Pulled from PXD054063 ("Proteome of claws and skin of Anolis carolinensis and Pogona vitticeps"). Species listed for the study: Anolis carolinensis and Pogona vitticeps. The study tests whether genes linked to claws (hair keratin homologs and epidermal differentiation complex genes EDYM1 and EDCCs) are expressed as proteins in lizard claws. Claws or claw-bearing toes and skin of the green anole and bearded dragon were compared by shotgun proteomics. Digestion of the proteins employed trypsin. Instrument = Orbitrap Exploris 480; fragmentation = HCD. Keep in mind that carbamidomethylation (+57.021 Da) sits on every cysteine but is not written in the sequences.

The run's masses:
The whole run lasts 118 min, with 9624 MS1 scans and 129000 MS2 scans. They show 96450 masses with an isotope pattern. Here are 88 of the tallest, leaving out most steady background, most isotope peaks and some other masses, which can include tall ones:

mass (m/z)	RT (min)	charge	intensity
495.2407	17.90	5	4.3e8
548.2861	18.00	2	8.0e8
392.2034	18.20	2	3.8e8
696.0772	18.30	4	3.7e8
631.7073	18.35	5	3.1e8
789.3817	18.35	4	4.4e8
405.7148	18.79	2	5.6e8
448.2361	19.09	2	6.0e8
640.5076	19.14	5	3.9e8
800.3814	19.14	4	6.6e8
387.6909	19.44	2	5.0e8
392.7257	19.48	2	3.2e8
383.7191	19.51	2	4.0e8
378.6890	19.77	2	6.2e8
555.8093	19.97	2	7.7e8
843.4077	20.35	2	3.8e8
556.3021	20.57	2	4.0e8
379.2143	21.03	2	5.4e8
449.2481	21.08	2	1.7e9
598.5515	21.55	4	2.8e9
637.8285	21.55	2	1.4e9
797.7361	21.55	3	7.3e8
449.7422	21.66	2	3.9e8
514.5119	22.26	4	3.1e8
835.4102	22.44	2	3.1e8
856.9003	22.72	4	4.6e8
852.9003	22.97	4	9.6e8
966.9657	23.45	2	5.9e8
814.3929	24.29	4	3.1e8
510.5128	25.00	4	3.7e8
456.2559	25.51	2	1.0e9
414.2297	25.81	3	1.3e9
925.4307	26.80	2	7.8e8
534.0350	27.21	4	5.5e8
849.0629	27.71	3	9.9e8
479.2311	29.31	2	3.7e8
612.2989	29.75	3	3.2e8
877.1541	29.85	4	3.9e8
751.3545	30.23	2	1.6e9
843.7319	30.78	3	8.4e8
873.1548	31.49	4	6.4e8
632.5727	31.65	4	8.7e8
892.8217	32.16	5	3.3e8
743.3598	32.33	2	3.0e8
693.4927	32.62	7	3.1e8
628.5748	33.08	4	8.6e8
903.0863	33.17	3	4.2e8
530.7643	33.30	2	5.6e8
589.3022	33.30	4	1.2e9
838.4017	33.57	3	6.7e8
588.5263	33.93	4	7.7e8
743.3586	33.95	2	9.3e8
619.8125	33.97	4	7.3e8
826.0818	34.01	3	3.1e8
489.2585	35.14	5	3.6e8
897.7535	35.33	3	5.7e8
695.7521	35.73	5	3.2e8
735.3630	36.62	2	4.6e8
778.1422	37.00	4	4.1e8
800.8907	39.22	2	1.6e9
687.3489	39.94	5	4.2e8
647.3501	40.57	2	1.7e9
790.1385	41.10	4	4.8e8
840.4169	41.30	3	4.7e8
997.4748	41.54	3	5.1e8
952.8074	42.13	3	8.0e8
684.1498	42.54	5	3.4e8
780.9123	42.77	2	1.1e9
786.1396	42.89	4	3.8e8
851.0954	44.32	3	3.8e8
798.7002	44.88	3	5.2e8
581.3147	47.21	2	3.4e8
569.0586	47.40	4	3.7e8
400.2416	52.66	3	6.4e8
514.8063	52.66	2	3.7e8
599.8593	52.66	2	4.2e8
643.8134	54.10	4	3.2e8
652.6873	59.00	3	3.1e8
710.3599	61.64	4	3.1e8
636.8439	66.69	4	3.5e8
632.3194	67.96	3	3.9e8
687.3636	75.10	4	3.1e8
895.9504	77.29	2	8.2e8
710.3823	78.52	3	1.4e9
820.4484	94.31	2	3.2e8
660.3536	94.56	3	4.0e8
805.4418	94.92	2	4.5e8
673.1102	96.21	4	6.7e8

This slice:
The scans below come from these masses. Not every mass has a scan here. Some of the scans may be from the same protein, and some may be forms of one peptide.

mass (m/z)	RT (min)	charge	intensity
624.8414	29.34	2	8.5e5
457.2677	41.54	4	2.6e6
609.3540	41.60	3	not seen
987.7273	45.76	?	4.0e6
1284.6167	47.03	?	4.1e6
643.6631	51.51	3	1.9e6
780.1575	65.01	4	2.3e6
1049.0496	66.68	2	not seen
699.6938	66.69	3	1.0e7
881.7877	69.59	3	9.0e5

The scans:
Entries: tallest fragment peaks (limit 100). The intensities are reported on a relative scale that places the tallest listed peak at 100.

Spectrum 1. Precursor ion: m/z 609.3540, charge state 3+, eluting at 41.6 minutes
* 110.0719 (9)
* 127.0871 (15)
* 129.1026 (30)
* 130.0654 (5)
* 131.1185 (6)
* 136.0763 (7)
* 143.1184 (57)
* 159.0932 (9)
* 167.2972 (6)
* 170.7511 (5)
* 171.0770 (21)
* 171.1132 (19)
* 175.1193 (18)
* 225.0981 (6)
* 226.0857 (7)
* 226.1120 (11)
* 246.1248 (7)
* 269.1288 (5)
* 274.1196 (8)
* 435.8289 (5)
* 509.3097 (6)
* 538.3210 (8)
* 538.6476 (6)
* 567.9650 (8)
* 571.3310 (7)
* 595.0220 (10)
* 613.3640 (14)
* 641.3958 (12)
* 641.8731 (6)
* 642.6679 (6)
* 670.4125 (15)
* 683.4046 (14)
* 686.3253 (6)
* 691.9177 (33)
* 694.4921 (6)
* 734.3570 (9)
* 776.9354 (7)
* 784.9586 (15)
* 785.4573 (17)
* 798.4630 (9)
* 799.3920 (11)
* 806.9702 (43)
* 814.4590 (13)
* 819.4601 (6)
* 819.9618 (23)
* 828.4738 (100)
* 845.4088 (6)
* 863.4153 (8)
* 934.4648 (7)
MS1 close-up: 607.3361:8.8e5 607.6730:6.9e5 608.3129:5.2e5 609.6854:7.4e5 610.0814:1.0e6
Annotated peaks:
175.1193  y1 +R
613.3640  y5
641.3958  y10^2+
691.9177  y11^2+ +T
784.9586  y12^2+ +W
828.4738  y13^2+ +S
171.1132  b2 +AV
683.4046  y11-17^2+
819.4601  y13-18^2+
819.9618  y13-17^2+
143.1184  a2
246.1248  int(SW-28)
274.1196  int(SW)
159.0932  imm. W
785.4573  y12^2+ iso1
Putative peptide: AVSWTK[+43.0058]VNRKPVIER
Confidence: less likely
Alternatives: AVSWTKVNRK[+43.0058]PVIER, less likely
Protein: Titin (TTN, A0ABM5EUM0), if the peptide is right

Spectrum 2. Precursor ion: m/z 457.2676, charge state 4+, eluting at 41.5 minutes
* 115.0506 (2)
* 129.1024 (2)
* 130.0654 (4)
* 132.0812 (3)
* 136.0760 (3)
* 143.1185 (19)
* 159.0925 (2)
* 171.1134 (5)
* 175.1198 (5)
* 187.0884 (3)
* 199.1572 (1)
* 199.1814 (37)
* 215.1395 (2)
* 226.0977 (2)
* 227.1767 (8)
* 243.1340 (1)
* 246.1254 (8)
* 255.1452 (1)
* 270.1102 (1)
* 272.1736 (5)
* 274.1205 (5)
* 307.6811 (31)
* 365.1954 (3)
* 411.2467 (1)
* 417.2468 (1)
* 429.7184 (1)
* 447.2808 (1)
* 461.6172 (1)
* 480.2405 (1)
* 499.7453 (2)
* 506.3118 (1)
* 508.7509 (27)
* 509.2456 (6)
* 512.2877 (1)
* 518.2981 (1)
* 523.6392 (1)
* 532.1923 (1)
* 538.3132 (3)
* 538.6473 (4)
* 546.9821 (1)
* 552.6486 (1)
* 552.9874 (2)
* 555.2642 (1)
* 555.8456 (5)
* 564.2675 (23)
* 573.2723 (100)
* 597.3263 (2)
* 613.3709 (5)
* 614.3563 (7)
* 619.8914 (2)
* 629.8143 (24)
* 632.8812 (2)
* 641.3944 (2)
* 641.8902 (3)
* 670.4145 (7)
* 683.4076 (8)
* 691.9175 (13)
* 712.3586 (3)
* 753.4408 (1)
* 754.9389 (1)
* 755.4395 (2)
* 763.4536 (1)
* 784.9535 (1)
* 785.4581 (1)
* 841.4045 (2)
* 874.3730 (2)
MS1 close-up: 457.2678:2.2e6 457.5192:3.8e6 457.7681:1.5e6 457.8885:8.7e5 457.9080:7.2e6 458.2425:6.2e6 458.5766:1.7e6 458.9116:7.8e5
Annotated peaks:
175.1198  y1 +R
417.2468  y3 +IE
613.3709  y5 +PV
506.3118  y8^2+ +NRK
555.8456  y9^2+ +V
641.3944  y10^2+ +K[+43.0058]
691.9175  y11^2+ +T
461.6172  y11^3+
784.9535  y12^2+ +W
523.6392  y12^3+
552.6486  y13^3+ +S
171.1134  b2 +AV
632.8812  y10-17^2+
683.4076  y11-17^2+
753.4408  b13-17^2+
143.1185  a2
159.0925  imm. W
552.9874  y13^3+ iso1
641.8902  y10^2+ iso1
785.4581  y12^2+ iso1
Putative peptide: AVSWTK[+43.0058]VNRKPVIER
Confidence: highly likely
Protein: Titin (TTN, A0ABM5EUM0)

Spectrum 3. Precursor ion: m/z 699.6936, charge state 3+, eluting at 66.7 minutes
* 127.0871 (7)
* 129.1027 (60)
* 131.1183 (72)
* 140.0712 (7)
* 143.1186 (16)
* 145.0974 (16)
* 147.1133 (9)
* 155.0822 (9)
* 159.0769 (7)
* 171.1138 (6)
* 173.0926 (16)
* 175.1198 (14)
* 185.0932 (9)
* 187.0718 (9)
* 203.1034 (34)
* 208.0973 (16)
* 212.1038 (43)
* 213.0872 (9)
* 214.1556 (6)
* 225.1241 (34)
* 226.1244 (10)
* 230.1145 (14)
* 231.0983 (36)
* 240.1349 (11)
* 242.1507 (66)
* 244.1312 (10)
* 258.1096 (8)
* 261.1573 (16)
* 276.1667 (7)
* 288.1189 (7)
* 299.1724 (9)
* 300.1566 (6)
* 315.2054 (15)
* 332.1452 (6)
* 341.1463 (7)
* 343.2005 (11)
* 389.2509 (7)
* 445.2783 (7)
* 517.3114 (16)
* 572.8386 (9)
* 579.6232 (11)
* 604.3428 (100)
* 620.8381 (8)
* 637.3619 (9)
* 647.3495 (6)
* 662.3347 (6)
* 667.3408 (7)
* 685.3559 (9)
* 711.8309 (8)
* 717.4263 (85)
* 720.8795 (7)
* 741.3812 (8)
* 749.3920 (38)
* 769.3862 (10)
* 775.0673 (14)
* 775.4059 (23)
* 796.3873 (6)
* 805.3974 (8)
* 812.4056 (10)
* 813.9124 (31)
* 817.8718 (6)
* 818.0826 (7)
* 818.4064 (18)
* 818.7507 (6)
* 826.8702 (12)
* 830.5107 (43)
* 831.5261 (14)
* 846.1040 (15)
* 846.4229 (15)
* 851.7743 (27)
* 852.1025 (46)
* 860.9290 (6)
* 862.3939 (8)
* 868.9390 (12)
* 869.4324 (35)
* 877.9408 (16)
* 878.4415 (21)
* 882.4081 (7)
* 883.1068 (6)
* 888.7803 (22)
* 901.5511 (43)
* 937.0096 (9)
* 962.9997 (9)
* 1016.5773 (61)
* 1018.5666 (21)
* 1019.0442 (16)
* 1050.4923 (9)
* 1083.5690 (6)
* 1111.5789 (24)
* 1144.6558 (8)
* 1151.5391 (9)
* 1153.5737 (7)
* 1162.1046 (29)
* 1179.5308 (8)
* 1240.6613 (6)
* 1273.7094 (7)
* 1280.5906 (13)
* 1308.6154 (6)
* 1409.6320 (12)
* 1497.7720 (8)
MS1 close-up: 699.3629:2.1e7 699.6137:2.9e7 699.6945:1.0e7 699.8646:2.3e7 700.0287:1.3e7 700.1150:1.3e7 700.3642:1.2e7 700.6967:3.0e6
Annotated peaks:
147.1133  y1 +K
261.1573  y2 +N
445.2783  y4 +AL
1240.6613  y10
620.8381  y10^2+
685.3559  y11^2+ +E
720.8795  y12^2+ +A
1497.7720  y13 +G
749.3920  y13^2+
813.9124  y14^2+ +E
877.9408  y15^2+ +Q
962.9997  y17^2+ +GL
173.0926  b2 +AT
230.1145  b3 +G
343.2005  b4 +L
129.1027  y1-18
244.1312  y2-17
805.3974  y14-17^2+
868.9390  y15-18^2+
869.4324  y15-17^2+
155.0822  b2-18
212.1038  b3-18
145.0974  a2
315.2054  a4
878.4415  y15^2+ iso1
Putative peptide: ATGLQEGAEYEFRVTALNK
Confidence: almost certain
Protein: Titin (TTN, A0ABM5EUM0)
Apparently also in the isolation window: LQTETGEYSRQVEEKDALISQLTR, charge 4, m/z 699.36; its peaks: y1 175.1198, b2 242.1507, y2 276.1667, y3 389.2509, y4 517.3114, y5 604.3428, y6 717.4263, y7 830.5107, y8 901.5511, y9 1016.5773, y11 1273.7094

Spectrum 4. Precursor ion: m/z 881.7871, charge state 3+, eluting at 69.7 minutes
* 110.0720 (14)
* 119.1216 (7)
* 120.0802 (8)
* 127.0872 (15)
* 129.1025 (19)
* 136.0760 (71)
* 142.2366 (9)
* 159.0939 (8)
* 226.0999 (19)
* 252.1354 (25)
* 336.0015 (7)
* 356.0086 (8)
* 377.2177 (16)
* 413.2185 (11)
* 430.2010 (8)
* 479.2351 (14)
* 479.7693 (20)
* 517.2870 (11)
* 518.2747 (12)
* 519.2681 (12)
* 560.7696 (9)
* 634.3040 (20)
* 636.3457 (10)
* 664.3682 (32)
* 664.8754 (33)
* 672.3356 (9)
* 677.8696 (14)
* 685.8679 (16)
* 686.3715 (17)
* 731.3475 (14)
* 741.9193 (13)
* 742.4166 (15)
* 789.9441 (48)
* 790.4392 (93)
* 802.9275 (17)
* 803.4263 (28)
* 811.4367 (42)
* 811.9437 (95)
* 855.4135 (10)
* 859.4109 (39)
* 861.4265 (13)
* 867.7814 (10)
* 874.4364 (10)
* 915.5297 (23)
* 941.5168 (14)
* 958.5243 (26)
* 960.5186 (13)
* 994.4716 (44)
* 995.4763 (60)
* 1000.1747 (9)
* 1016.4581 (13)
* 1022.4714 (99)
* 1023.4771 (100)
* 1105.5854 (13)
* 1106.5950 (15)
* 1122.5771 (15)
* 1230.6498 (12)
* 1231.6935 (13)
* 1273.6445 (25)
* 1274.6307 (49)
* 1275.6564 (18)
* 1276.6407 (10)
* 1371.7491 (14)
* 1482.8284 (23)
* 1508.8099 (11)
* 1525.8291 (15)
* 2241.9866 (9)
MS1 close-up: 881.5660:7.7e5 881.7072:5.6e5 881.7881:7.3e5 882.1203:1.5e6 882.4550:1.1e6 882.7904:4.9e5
Annotated peaks:
377.2177  y3 +TTR
958.5243  y8
479.7693  y8^2+
1105.5854  y9 +F
685.8679  y12^2+ +PPA
811.4367  y15^2+ +PPG
519.2681  b5
634.3040  b6 +D
731.3475  b7 +P
859.4109  b8 +Q
430.2010  b8^2+
1022.4714  b9 +Y
941.5168  y8-17
802.9275  y15-17^2+
994.4716  a9
252.1354  int(PPG)
413.2185  int(PPAF)
120.0802  imm. F
136.0760  imm. Y
686.3715  y12^2+ iso1
803.4263  y15-17^2+ iso1
1023.4771  b9 iso1
1106.5950  y9 iso1
Putative peptide: GAYARDPQYPPGPPAFPK[+43.0058]VVDTTR
Confidence: less likely
Protein: Titin (TTN, A0ABM5EUM0), if the peptide is right

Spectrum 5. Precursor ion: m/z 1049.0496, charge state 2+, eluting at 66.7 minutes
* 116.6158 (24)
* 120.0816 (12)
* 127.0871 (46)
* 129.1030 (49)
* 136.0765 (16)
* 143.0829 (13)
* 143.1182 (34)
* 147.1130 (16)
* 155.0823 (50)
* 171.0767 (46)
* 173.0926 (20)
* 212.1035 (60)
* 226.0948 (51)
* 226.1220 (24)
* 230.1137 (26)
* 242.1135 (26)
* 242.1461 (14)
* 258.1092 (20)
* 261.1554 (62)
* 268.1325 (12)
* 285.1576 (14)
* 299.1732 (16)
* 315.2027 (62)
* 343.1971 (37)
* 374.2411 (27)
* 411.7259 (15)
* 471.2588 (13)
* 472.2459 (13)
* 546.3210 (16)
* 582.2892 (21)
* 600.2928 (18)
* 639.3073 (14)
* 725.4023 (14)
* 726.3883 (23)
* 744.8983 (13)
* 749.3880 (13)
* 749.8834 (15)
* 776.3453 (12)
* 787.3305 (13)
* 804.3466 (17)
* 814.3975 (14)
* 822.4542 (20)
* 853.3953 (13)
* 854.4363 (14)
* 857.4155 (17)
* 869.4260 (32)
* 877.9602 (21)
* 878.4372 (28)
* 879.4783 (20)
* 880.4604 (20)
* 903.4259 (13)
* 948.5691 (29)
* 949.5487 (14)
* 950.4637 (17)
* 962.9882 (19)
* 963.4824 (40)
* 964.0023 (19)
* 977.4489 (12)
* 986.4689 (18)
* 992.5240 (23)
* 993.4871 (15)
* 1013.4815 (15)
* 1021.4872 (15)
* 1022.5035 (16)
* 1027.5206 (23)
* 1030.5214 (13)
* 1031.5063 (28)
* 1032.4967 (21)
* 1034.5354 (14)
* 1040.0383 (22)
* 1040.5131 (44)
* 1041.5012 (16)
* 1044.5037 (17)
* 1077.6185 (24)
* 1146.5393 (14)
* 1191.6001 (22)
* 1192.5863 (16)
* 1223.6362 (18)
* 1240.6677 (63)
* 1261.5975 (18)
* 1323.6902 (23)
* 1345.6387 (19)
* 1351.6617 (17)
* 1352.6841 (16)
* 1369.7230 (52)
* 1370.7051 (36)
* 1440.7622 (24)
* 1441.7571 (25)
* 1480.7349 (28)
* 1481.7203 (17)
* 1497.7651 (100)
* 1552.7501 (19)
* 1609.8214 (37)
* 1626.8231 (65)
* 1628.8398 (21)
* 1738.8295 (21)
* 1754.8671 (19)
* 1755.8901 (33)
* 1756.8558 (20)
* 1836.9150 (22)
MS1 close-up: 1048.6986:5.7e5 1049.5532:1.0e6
The same neutral mass as scan 3, in a different charge state and at about the same time. Recurring here: scan 3's b3, b4, y1, y2, y10, y13, y13^2+ and y17^2+.
Annotated peaks:
147.1130  y1 +K
261.1554  y2 +N
374.2411  y3 +L
546.3210  y5 +TA
948.5691  y8 +FRV
1077.6185  y9 +E
1240.6677  y10 +Y
1369.7230  y11 +E
1440.7622  y12 +A
1497.7651  y13 +G
749.3880  y13^2+
1626.8231  y14 +E
1754.8671  y15 +Q
962.9882  y17^2+ +GL
173.0926  b2 +AT
230.1137  b3 +G
343.1971  b4 +L
471.2588  b5 +Q
600.2928  b6 +E
857.4155  b9 +GAE
1836.9150  b17
129.1030  y1-18
1223.6362  y10-17
1352.6841  y11-17
1480.7349  y13-17
869.4260  y15-17^2+
155.0823  b2-18
212.1035  b3-18
582.2892  b6-18
639.3073  b7-18
315.2027  a4
1040.0383  precursor-18^2+
1040.5131  precursor-17^2+
258.1092  int(QE)
299.1732  int(GLQ)
120.0816  imm. F
136.0765  imm. Y
749.8834  y13^2+ iso1
963.4824  y17^2+ iso1
1441.7571  y12 iso1
Putative peptide: ATGLQEGAEYEFRVTALNK
Confidence: highly likely
Protein: Titin (TTN, A0ABM5EUM0)

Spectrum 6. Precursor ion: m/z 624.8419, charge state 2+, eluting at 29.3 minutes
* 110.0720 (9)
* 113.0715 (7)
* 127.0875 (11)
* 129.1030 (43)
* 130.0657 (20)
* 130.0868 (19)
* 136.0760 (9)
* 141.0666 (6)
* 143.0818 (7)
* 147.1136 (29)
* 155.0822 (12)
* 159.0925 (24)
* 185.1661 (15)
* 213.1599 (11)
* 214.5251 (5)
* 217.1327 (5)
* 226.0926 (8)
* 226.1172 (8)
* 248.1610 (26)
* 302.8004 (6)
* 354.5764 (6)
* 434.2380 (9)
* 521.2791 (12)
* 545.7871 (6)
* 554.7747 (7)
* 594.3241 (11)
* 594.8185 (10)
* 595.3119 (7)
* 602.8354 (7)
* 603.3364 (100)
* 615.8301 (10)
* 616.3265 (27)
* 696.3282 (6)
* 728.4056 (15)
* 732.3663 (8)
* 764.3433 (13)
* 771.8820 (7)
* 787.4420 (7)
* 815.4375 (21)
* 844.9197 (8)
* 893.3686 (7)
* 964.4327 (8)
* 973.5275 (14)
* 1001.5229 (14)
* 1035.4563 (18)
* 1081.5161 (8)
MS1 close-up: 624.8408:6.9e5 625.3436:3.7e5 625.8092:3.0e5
Annotated peaks:
147.1136  y1 +K
248.1610  y2 +T
434.2380  y3 +W
521.2791  y4 +S
728.4056  b6
815.4375  b7 +S
1001.5229  b8 +W
129.1030  y1-18
130.0868  y1-17
787.4420  a7
973.5275  a8
615.8301  precursor-18^2+
616.3265  precursor-17^2+
159.0925  imm. W
Putative peptide: RETK[+43.0058]AVSWTK
Confidence: less likely
Protein: Titin (TTN, A0ABM5EUM0), if the peptide is right

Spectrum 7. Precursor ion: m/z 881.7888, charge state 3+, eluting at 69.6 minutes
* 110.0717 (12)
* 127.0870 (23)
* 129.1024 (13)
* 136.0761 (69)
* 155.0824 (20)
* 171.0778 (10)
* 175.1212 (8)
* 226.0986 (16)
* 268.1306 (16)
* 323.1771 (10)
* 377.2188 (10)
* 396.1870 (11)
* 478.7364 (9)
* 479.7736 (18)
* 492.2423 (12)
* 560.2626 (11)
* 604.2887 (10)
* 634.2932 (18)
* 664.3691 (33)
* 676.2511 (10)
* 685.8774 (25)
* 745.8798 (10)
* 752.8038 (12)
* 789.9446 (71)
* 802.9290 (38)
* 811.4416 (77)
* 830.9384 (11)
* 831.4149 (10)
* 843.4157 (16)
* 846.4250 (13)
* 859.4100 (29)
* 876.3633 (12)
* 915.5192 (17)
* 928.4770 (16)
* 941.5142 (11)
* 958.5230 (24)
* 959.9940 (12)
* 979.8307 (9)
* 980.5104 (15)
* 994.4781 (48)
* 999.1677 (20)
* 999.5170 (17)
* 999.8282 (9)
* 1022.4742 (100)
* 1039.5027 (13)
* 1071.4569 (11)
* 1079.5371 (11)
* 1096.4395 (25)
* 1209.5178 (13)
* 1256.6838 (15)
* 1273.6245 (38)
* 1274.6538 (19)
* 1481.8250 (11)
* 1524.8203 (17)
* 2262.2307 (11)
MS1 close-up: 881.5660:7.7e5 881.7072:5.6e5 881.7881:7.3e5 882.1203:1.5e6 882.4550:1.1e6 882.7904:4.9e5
Annotated peaks:
175.1212  y1 +R
377.2188  y3 +TT
492.2423  y4 +D
958.5230  y8
479.7736  y8^2+
685.8774  y12^2+
1524.8203  y14 +PG
811.4416  y15^2+ +P
634.2932  b6
859.4100  b8 +PQ
1022.4742  b9 +Y
560.2626  b10^2+ +P
843.4157  b16^2+
941.5142  y8-17
1256.6838  y11-17
802.9290  y15-17^2+
831.4149  a8
994.4781  a9
127.0870  int(PG-28)
155.0824  int(PG)
136.0761  imm. Y
Putative peptide: GAYARDPQYPPGPPAFPK[+43.0058]VVDTTR
Confidence: less likely
Protein: Titin (TTN, A0ABM5EUM0), if the peptide is right

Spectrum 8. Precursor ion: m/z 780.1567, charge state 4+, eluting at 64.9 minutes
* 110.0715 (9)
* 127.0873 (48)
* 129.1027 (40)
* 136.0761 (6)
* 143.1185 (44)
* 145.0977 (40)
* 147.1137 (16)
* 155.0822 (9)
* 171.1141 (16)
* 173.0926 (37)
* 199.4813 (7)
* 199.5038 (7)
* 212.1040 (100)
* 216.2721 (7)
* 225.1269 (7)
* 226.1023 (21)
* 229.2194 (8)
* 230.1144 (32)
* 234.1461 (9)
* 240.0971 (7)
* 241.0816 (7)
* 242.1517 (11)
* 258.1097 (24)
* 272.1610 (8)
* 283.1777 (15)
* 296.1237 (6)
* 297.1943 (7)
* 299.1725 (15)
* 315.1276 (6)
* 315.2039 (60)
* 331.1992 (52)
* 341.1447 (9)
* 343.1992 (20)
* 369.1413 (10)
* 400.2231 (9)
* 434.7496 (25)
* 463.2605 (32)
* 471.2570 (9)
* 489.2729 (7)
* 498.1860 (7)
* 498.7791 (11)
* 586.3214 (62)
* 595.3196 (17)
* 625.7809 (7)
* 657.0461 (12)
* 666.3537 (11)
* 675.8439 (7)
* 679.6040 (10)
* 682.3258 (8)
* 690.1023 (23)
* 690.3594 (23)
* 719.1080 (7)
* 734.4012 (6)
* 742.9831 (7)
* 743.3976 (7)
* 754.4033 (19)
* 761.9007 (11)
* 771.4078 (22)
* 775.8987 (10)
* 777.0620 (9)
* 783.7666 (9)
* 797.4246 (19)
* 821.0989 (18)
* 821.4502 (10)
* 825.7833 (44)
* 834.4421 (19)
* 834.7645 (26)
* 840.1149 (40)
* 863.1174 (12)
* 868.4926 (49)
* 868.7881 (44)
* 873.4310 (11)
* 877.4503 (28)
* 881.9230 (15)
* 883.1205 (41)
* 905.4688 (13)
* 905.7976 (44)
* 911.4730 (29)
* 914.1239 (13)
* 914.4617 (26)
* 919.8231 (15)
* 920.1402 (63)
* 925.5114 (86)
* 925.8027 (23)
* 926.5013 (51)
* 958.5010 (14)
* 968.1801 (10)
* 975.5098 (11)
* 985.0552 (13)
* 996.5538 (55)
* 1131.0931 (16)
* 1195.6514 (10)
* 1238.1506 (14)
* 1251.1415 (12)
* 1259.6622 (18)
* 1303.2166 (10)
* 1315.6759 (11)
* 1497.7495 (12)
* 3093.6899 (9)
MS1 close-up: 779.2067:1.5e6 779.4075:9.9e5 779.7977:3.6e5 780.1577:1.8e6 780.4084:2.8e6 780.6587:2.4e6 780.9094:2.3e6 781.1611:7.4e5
Relative to scan 5, the neutral mass is about 1020.51 Da heavier. Recurring here: scan 5's b2, b3, b4, b5 and y1. Shifted by that mass, divided by the ion's charge: scan 5's y13^2+ to 1259.6622 (y24^2+ here).
Annotated peaks:
147.1137  y1 +K
234.1461  y2 +S
331.1992  y3 +P
489.2729  y5 +SA
586.3214  y6 +P
868.4926  y9 +PGK
434.7496  y9^2+
925.5114  y10 +G
463.2605  y10^2+
996.5538  y11 +A
498.7791  y11^2+
985.0552  y19^2+
657.0461  y19^3+
754.4033  y21^3+ +YE
797.4246  y22^3+ +E
821.0989  y23^3+ +A
1259.6622  y24^2+ +G
840.1149  y24^3+
883.1205  y25^3+ +E
925.8027  y26^3+ +Q
173.0926  b2 +AT
230.1144  b3 +G
343.1992  b4 +L
471.2570  b5 +Q
129.1027  y1-18
1251.1415  y24-17^2+
1315.6759  y25-17^2+
155.0822  b2-18
212.1040  b3-18
145.0977  a2
315.2039  a4
775.8987  precursor-17^4+
143.1185  int(GL-28)
171.1141  int(GL)
240.0971  int(QE-18)
242.1517  int(LQ)
258.1097  int(QE)
272.1610  int(TGL)
283.1777  int(PGK)
299.1725  int(GLQ)
400.2231  int(TGLQ)
136.0761  imm. Y
Putative peptide: ATGLQEGAEYEFRVTALNK[+43.0058]AGPGKPSAPSK
Confidence: more likely than not
Protein: Titin (TTN, A0ABM5EUM0), if the peptide is right

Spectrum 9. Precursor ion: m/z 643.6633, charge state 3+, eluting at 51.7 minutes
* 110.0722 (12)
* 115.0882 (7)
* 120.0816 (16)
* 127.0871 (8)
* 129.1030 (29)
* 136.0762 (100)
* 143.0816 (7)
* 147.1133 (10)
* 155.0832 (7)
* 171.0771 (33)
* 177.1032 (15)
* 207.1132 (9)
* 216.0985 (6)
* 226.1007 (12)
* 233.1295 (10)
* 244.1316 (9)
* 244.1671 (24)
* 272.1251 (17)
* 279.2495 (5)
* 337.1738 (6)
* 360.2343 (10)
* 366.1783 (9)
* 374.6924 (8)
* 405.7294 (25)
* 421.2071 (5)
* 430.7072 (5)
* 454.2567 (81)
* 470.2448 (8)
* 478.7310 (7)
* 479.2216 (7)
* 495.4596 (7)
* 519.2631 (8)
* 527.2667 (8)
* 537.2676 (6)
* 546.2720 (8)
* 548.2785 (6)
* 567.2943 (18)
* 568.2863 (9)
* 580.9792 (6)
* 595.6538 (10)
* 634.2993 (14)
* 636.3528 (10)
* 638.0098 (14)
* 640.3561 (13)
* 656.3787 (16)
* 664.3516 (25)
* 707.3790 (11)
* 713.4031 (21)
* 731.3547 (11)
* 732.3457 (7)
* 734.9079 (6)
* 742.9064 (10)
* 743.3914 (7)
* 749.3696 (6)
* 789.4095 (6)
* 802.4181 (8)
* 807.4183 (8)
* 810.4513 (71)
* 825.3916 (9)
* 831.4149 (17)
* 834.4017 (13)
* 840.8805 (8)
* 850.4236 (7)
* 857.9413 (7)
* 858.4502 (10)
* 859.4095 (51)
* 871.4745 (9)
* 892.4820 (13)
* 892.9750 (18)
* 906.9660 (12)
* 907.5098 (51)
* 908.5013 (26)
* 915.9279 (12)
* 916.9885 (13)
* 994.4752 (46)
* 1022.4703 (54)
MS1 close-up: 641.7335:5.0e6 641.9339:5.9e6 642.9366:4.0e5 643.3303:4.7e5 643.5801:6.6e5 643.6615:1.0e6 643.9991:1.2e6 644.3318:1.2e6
Annotated peaks:
147.1133  y1 +K
244.1671  y2 +P
656.3787  y6
713.4031  y7 +G
810.4513  y8 +P
405.7294  y8^2+
907.5098  y9 +P
454.2567  y9^2+
519.2631  b5
634.2993  b6 +D
731.3547  b7 +P
366.1783  b7^2+
859.4095  b8 +Q
1022.4703  b9 +Y
129.1030  y1-18
527.2667  y10-17^2+
421.2071  b8-18^2+
834.4017  b16-18^2+
831.4149  a8
994.4752  a9
127.0871  int(PG-28)
155.0832  int(PG)
567.2943  int(PGPPAF)
120.0816  imm. F
136.0762  imm. Y
Putative peptide: GAYARDPQYPPGPPAFPK
Confidence: almost certain
Protein: Titin (TTN, A0ABM5EUM0)

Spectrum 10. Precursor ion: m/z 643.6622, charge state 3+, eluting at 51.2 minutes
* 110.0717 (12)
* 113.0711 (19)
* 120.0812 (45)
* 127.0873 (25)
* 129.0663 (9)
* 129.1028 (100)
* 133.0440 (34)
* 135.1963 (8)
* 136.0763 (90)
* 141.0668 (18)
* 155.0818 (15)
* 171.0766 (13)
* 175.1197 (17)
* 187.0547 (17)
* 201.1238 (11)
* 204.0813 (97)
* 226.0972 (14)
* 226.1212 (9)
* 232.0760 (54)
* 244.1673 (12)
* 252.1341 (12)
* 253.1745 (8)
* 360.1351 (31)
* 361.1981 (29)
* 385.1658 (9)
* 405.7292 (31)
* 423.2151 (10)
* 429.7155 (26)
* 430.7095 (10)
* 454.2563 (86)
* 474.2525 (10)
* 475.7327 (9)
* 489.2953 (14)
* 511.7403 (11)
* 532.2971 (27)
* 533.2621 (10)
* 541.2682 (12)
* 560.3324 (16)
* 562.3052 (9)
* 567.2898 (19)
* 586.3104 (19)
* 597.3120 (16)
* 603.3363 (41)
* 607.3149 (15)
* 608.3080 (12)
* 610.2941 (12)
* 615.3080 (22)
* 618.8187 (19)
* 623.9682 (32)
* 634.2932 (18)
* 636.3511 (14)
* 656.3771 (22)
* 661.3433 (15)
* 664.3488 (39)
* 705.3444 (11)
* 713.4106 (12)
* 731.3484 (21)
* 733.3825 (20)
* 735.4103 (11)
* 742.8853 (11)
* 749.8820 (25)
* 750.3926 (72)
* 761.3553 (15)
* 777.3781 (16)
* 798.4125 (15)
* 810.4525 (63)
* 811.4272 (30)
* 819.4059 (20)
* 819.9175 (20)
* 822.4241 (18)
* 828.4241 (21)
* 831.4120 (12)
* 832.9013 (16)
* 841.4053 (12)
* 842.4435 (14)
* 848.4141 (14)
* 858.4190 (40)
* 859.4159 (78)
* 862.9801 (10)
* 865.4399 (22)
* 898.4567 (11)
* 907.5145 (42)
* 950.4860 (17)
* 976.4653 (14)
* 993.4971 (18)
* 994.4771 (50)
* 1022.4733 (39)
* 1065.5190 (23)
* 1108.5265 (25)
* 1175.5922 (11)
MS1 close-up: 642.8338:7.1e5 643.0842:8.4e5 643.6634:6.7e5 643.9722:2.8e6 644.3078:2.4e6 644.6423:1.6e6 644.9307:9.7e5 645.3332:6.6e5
The same precursor as scan 9 and at about the same time. The peaks in common include that scan's b9, y2, y6, y7, y8, y8^2+, y9 and y9^2+.
Annotated peaks:
244.1673  y2 +PK
656.3771  y6
713.4106  y7 +G
810.4525  y8 +P
405.7292  y8^2+
907.5145  y9 +P
454.2563  y9^2+
129.0663  b2 +GA
634.2932  b6
731.3484  b7 +P
859.4159  b8 +Q
1022.4733  b9 +Y
511.7403  b9^2+
129.1028  y1-18
841.4053  b8-18
761.3553  b15-17^2+
831.4120  a8
994.4771  a9
252.1341  int(PPG)
120.0812  imm. F
136.0763  imm. Y
Putative peptide: GAYARDPQYPPGPPAFPK
Confidence: almost certain
Protein: Titin (TTN, A0ABM5EUM0)

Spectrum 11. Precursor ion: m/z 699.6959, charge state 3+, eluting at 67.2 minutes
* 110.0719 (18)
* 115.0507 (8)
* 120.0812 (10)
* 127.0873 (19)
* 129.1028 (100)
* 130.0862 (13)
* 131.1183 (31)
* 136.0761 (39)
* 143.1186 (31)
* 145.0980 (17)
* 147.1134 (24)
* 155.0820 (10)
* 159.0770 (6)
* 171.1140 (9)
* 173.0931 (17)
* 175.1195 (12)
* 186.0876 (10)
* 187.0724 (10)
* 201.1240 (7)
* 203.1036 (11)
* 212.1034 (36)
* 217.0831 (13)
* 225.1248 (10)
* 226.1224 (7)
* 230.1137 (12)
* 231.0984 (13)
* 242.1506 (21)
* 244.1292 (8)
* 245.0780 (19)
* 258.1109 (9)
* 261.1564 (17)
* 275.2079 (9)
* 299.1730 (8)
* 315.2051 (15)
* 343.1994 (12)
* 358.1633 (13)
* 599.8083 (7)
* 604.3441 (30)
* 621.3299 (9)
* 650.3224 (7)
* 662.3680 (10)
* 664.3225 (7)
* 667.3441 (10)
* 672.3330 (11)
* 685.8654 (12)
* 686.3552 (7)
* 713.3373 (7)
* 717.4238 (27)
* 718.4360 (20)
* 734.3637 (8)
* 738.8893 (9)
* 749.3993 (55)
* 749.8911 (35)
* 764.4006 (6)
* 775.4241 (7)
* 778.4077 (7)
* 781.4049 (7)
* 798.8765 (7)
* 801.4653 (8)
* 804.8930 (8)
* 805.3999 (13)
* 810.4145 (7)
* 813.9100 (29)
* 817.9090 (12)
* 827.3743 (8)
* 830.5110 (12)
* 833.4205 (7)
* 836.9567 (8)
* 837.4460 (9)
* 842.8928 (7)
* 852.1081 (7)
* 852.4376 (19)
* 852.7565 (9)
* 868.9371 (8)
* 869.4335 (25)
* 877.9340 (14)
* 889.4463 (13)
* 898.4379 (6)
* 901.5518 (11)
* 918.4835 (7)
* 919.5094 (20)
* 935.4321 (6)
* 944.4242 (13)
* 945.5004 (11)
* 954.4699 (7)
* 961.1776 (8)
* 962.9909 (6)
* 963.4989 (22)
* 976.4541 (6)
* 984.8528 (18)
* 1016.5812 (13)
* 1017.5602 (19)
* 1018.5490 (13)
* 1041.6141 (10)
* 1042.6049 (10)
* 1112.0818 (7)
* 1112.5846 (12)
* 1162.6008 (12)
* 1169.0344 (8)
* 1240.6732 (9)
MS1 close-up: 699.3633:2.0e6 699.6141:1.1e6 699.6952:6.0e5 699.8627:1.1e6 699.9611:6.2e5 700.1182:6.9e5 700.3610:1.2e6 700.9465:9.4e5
Same precursor as scan 3. Recurring here: scan 3's b4, y1, y2, y10, y13^2+, y14^2+, y15^2+ and y17^2+.
Annotated peaks:
147.1134  y1 +K
261.1564  y2 +N
1240.6732  y10
749.3993  y13^2+ +GAE
813.9100  y14^2+ +E
877.9340  y15^2+ +Q
962.9909  y17^2+ +GL
173.0931  b2 +AT
230.1137  b3 +G
343.1994  b4 +L
129.1028  y1-18
130.0862  y1-17
244.1292  y2-17
805.3999  y14-17^2+
868.9371  y15-18^2+
869.4335  y15-17^2+
954.4699  y17-17^2+
155.0820  b2-18
212.1034  b3-18
817.9090  b15-18^2+
145.0980  a2
315.2051  a4
258.1109  int(EGA)
299.1730  int(GLQ)
120.0812  imm. F
136.0761  imm. Y
Putative peptide: ATGLQEGAEYEFRVTALNK
Confidence: highly likely
Protein: Titin (TTN, A0ABM5EUM0)

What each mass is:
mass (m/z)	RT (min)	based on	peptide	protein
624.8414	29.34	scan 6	RETK[+43.0058]AVSWTK (only a guess)	TTN, if the peptide is right
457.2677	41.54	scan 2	AVSWTK[+43.0058]VNRKPVIER	TTN
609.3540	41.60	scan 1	AVSWTK[+43.0058]VNRKPVIER (only a guess)	TTN, if the peptide is right
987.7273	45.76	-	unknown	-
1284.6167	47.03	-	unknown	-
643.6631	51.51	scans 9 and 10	GAYARDPQYPPGPPAFPK	TTN
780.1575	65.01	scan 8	ATGLQEGAEYEFRVTALNK[+43.0058]AGPGKPSAPSK (uncertain)	TTN, if the peptide is right
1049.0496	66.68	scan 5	ATGLQEGAEYEFRVTALNK	TTN
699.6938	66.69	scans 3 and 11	ATGLQEGAEYEFRVTALNK	TTN
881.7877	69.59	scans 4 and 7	GAYARDPQYPPGPPAFPK[+43.0058]VVDTTR (only a guess)	TTN, if the peptide is right

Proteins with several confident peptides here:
- Scans 2, 3, 5, 9, 10 and 11: 3 peptides of Titin (TTN, A0ABM5EUM0). These scans cover residues 21604-21618, 21622-21640 and 21652-21669 of its 35318 residues. Scans 1, 4, 6, 7 and 8 may belong here too.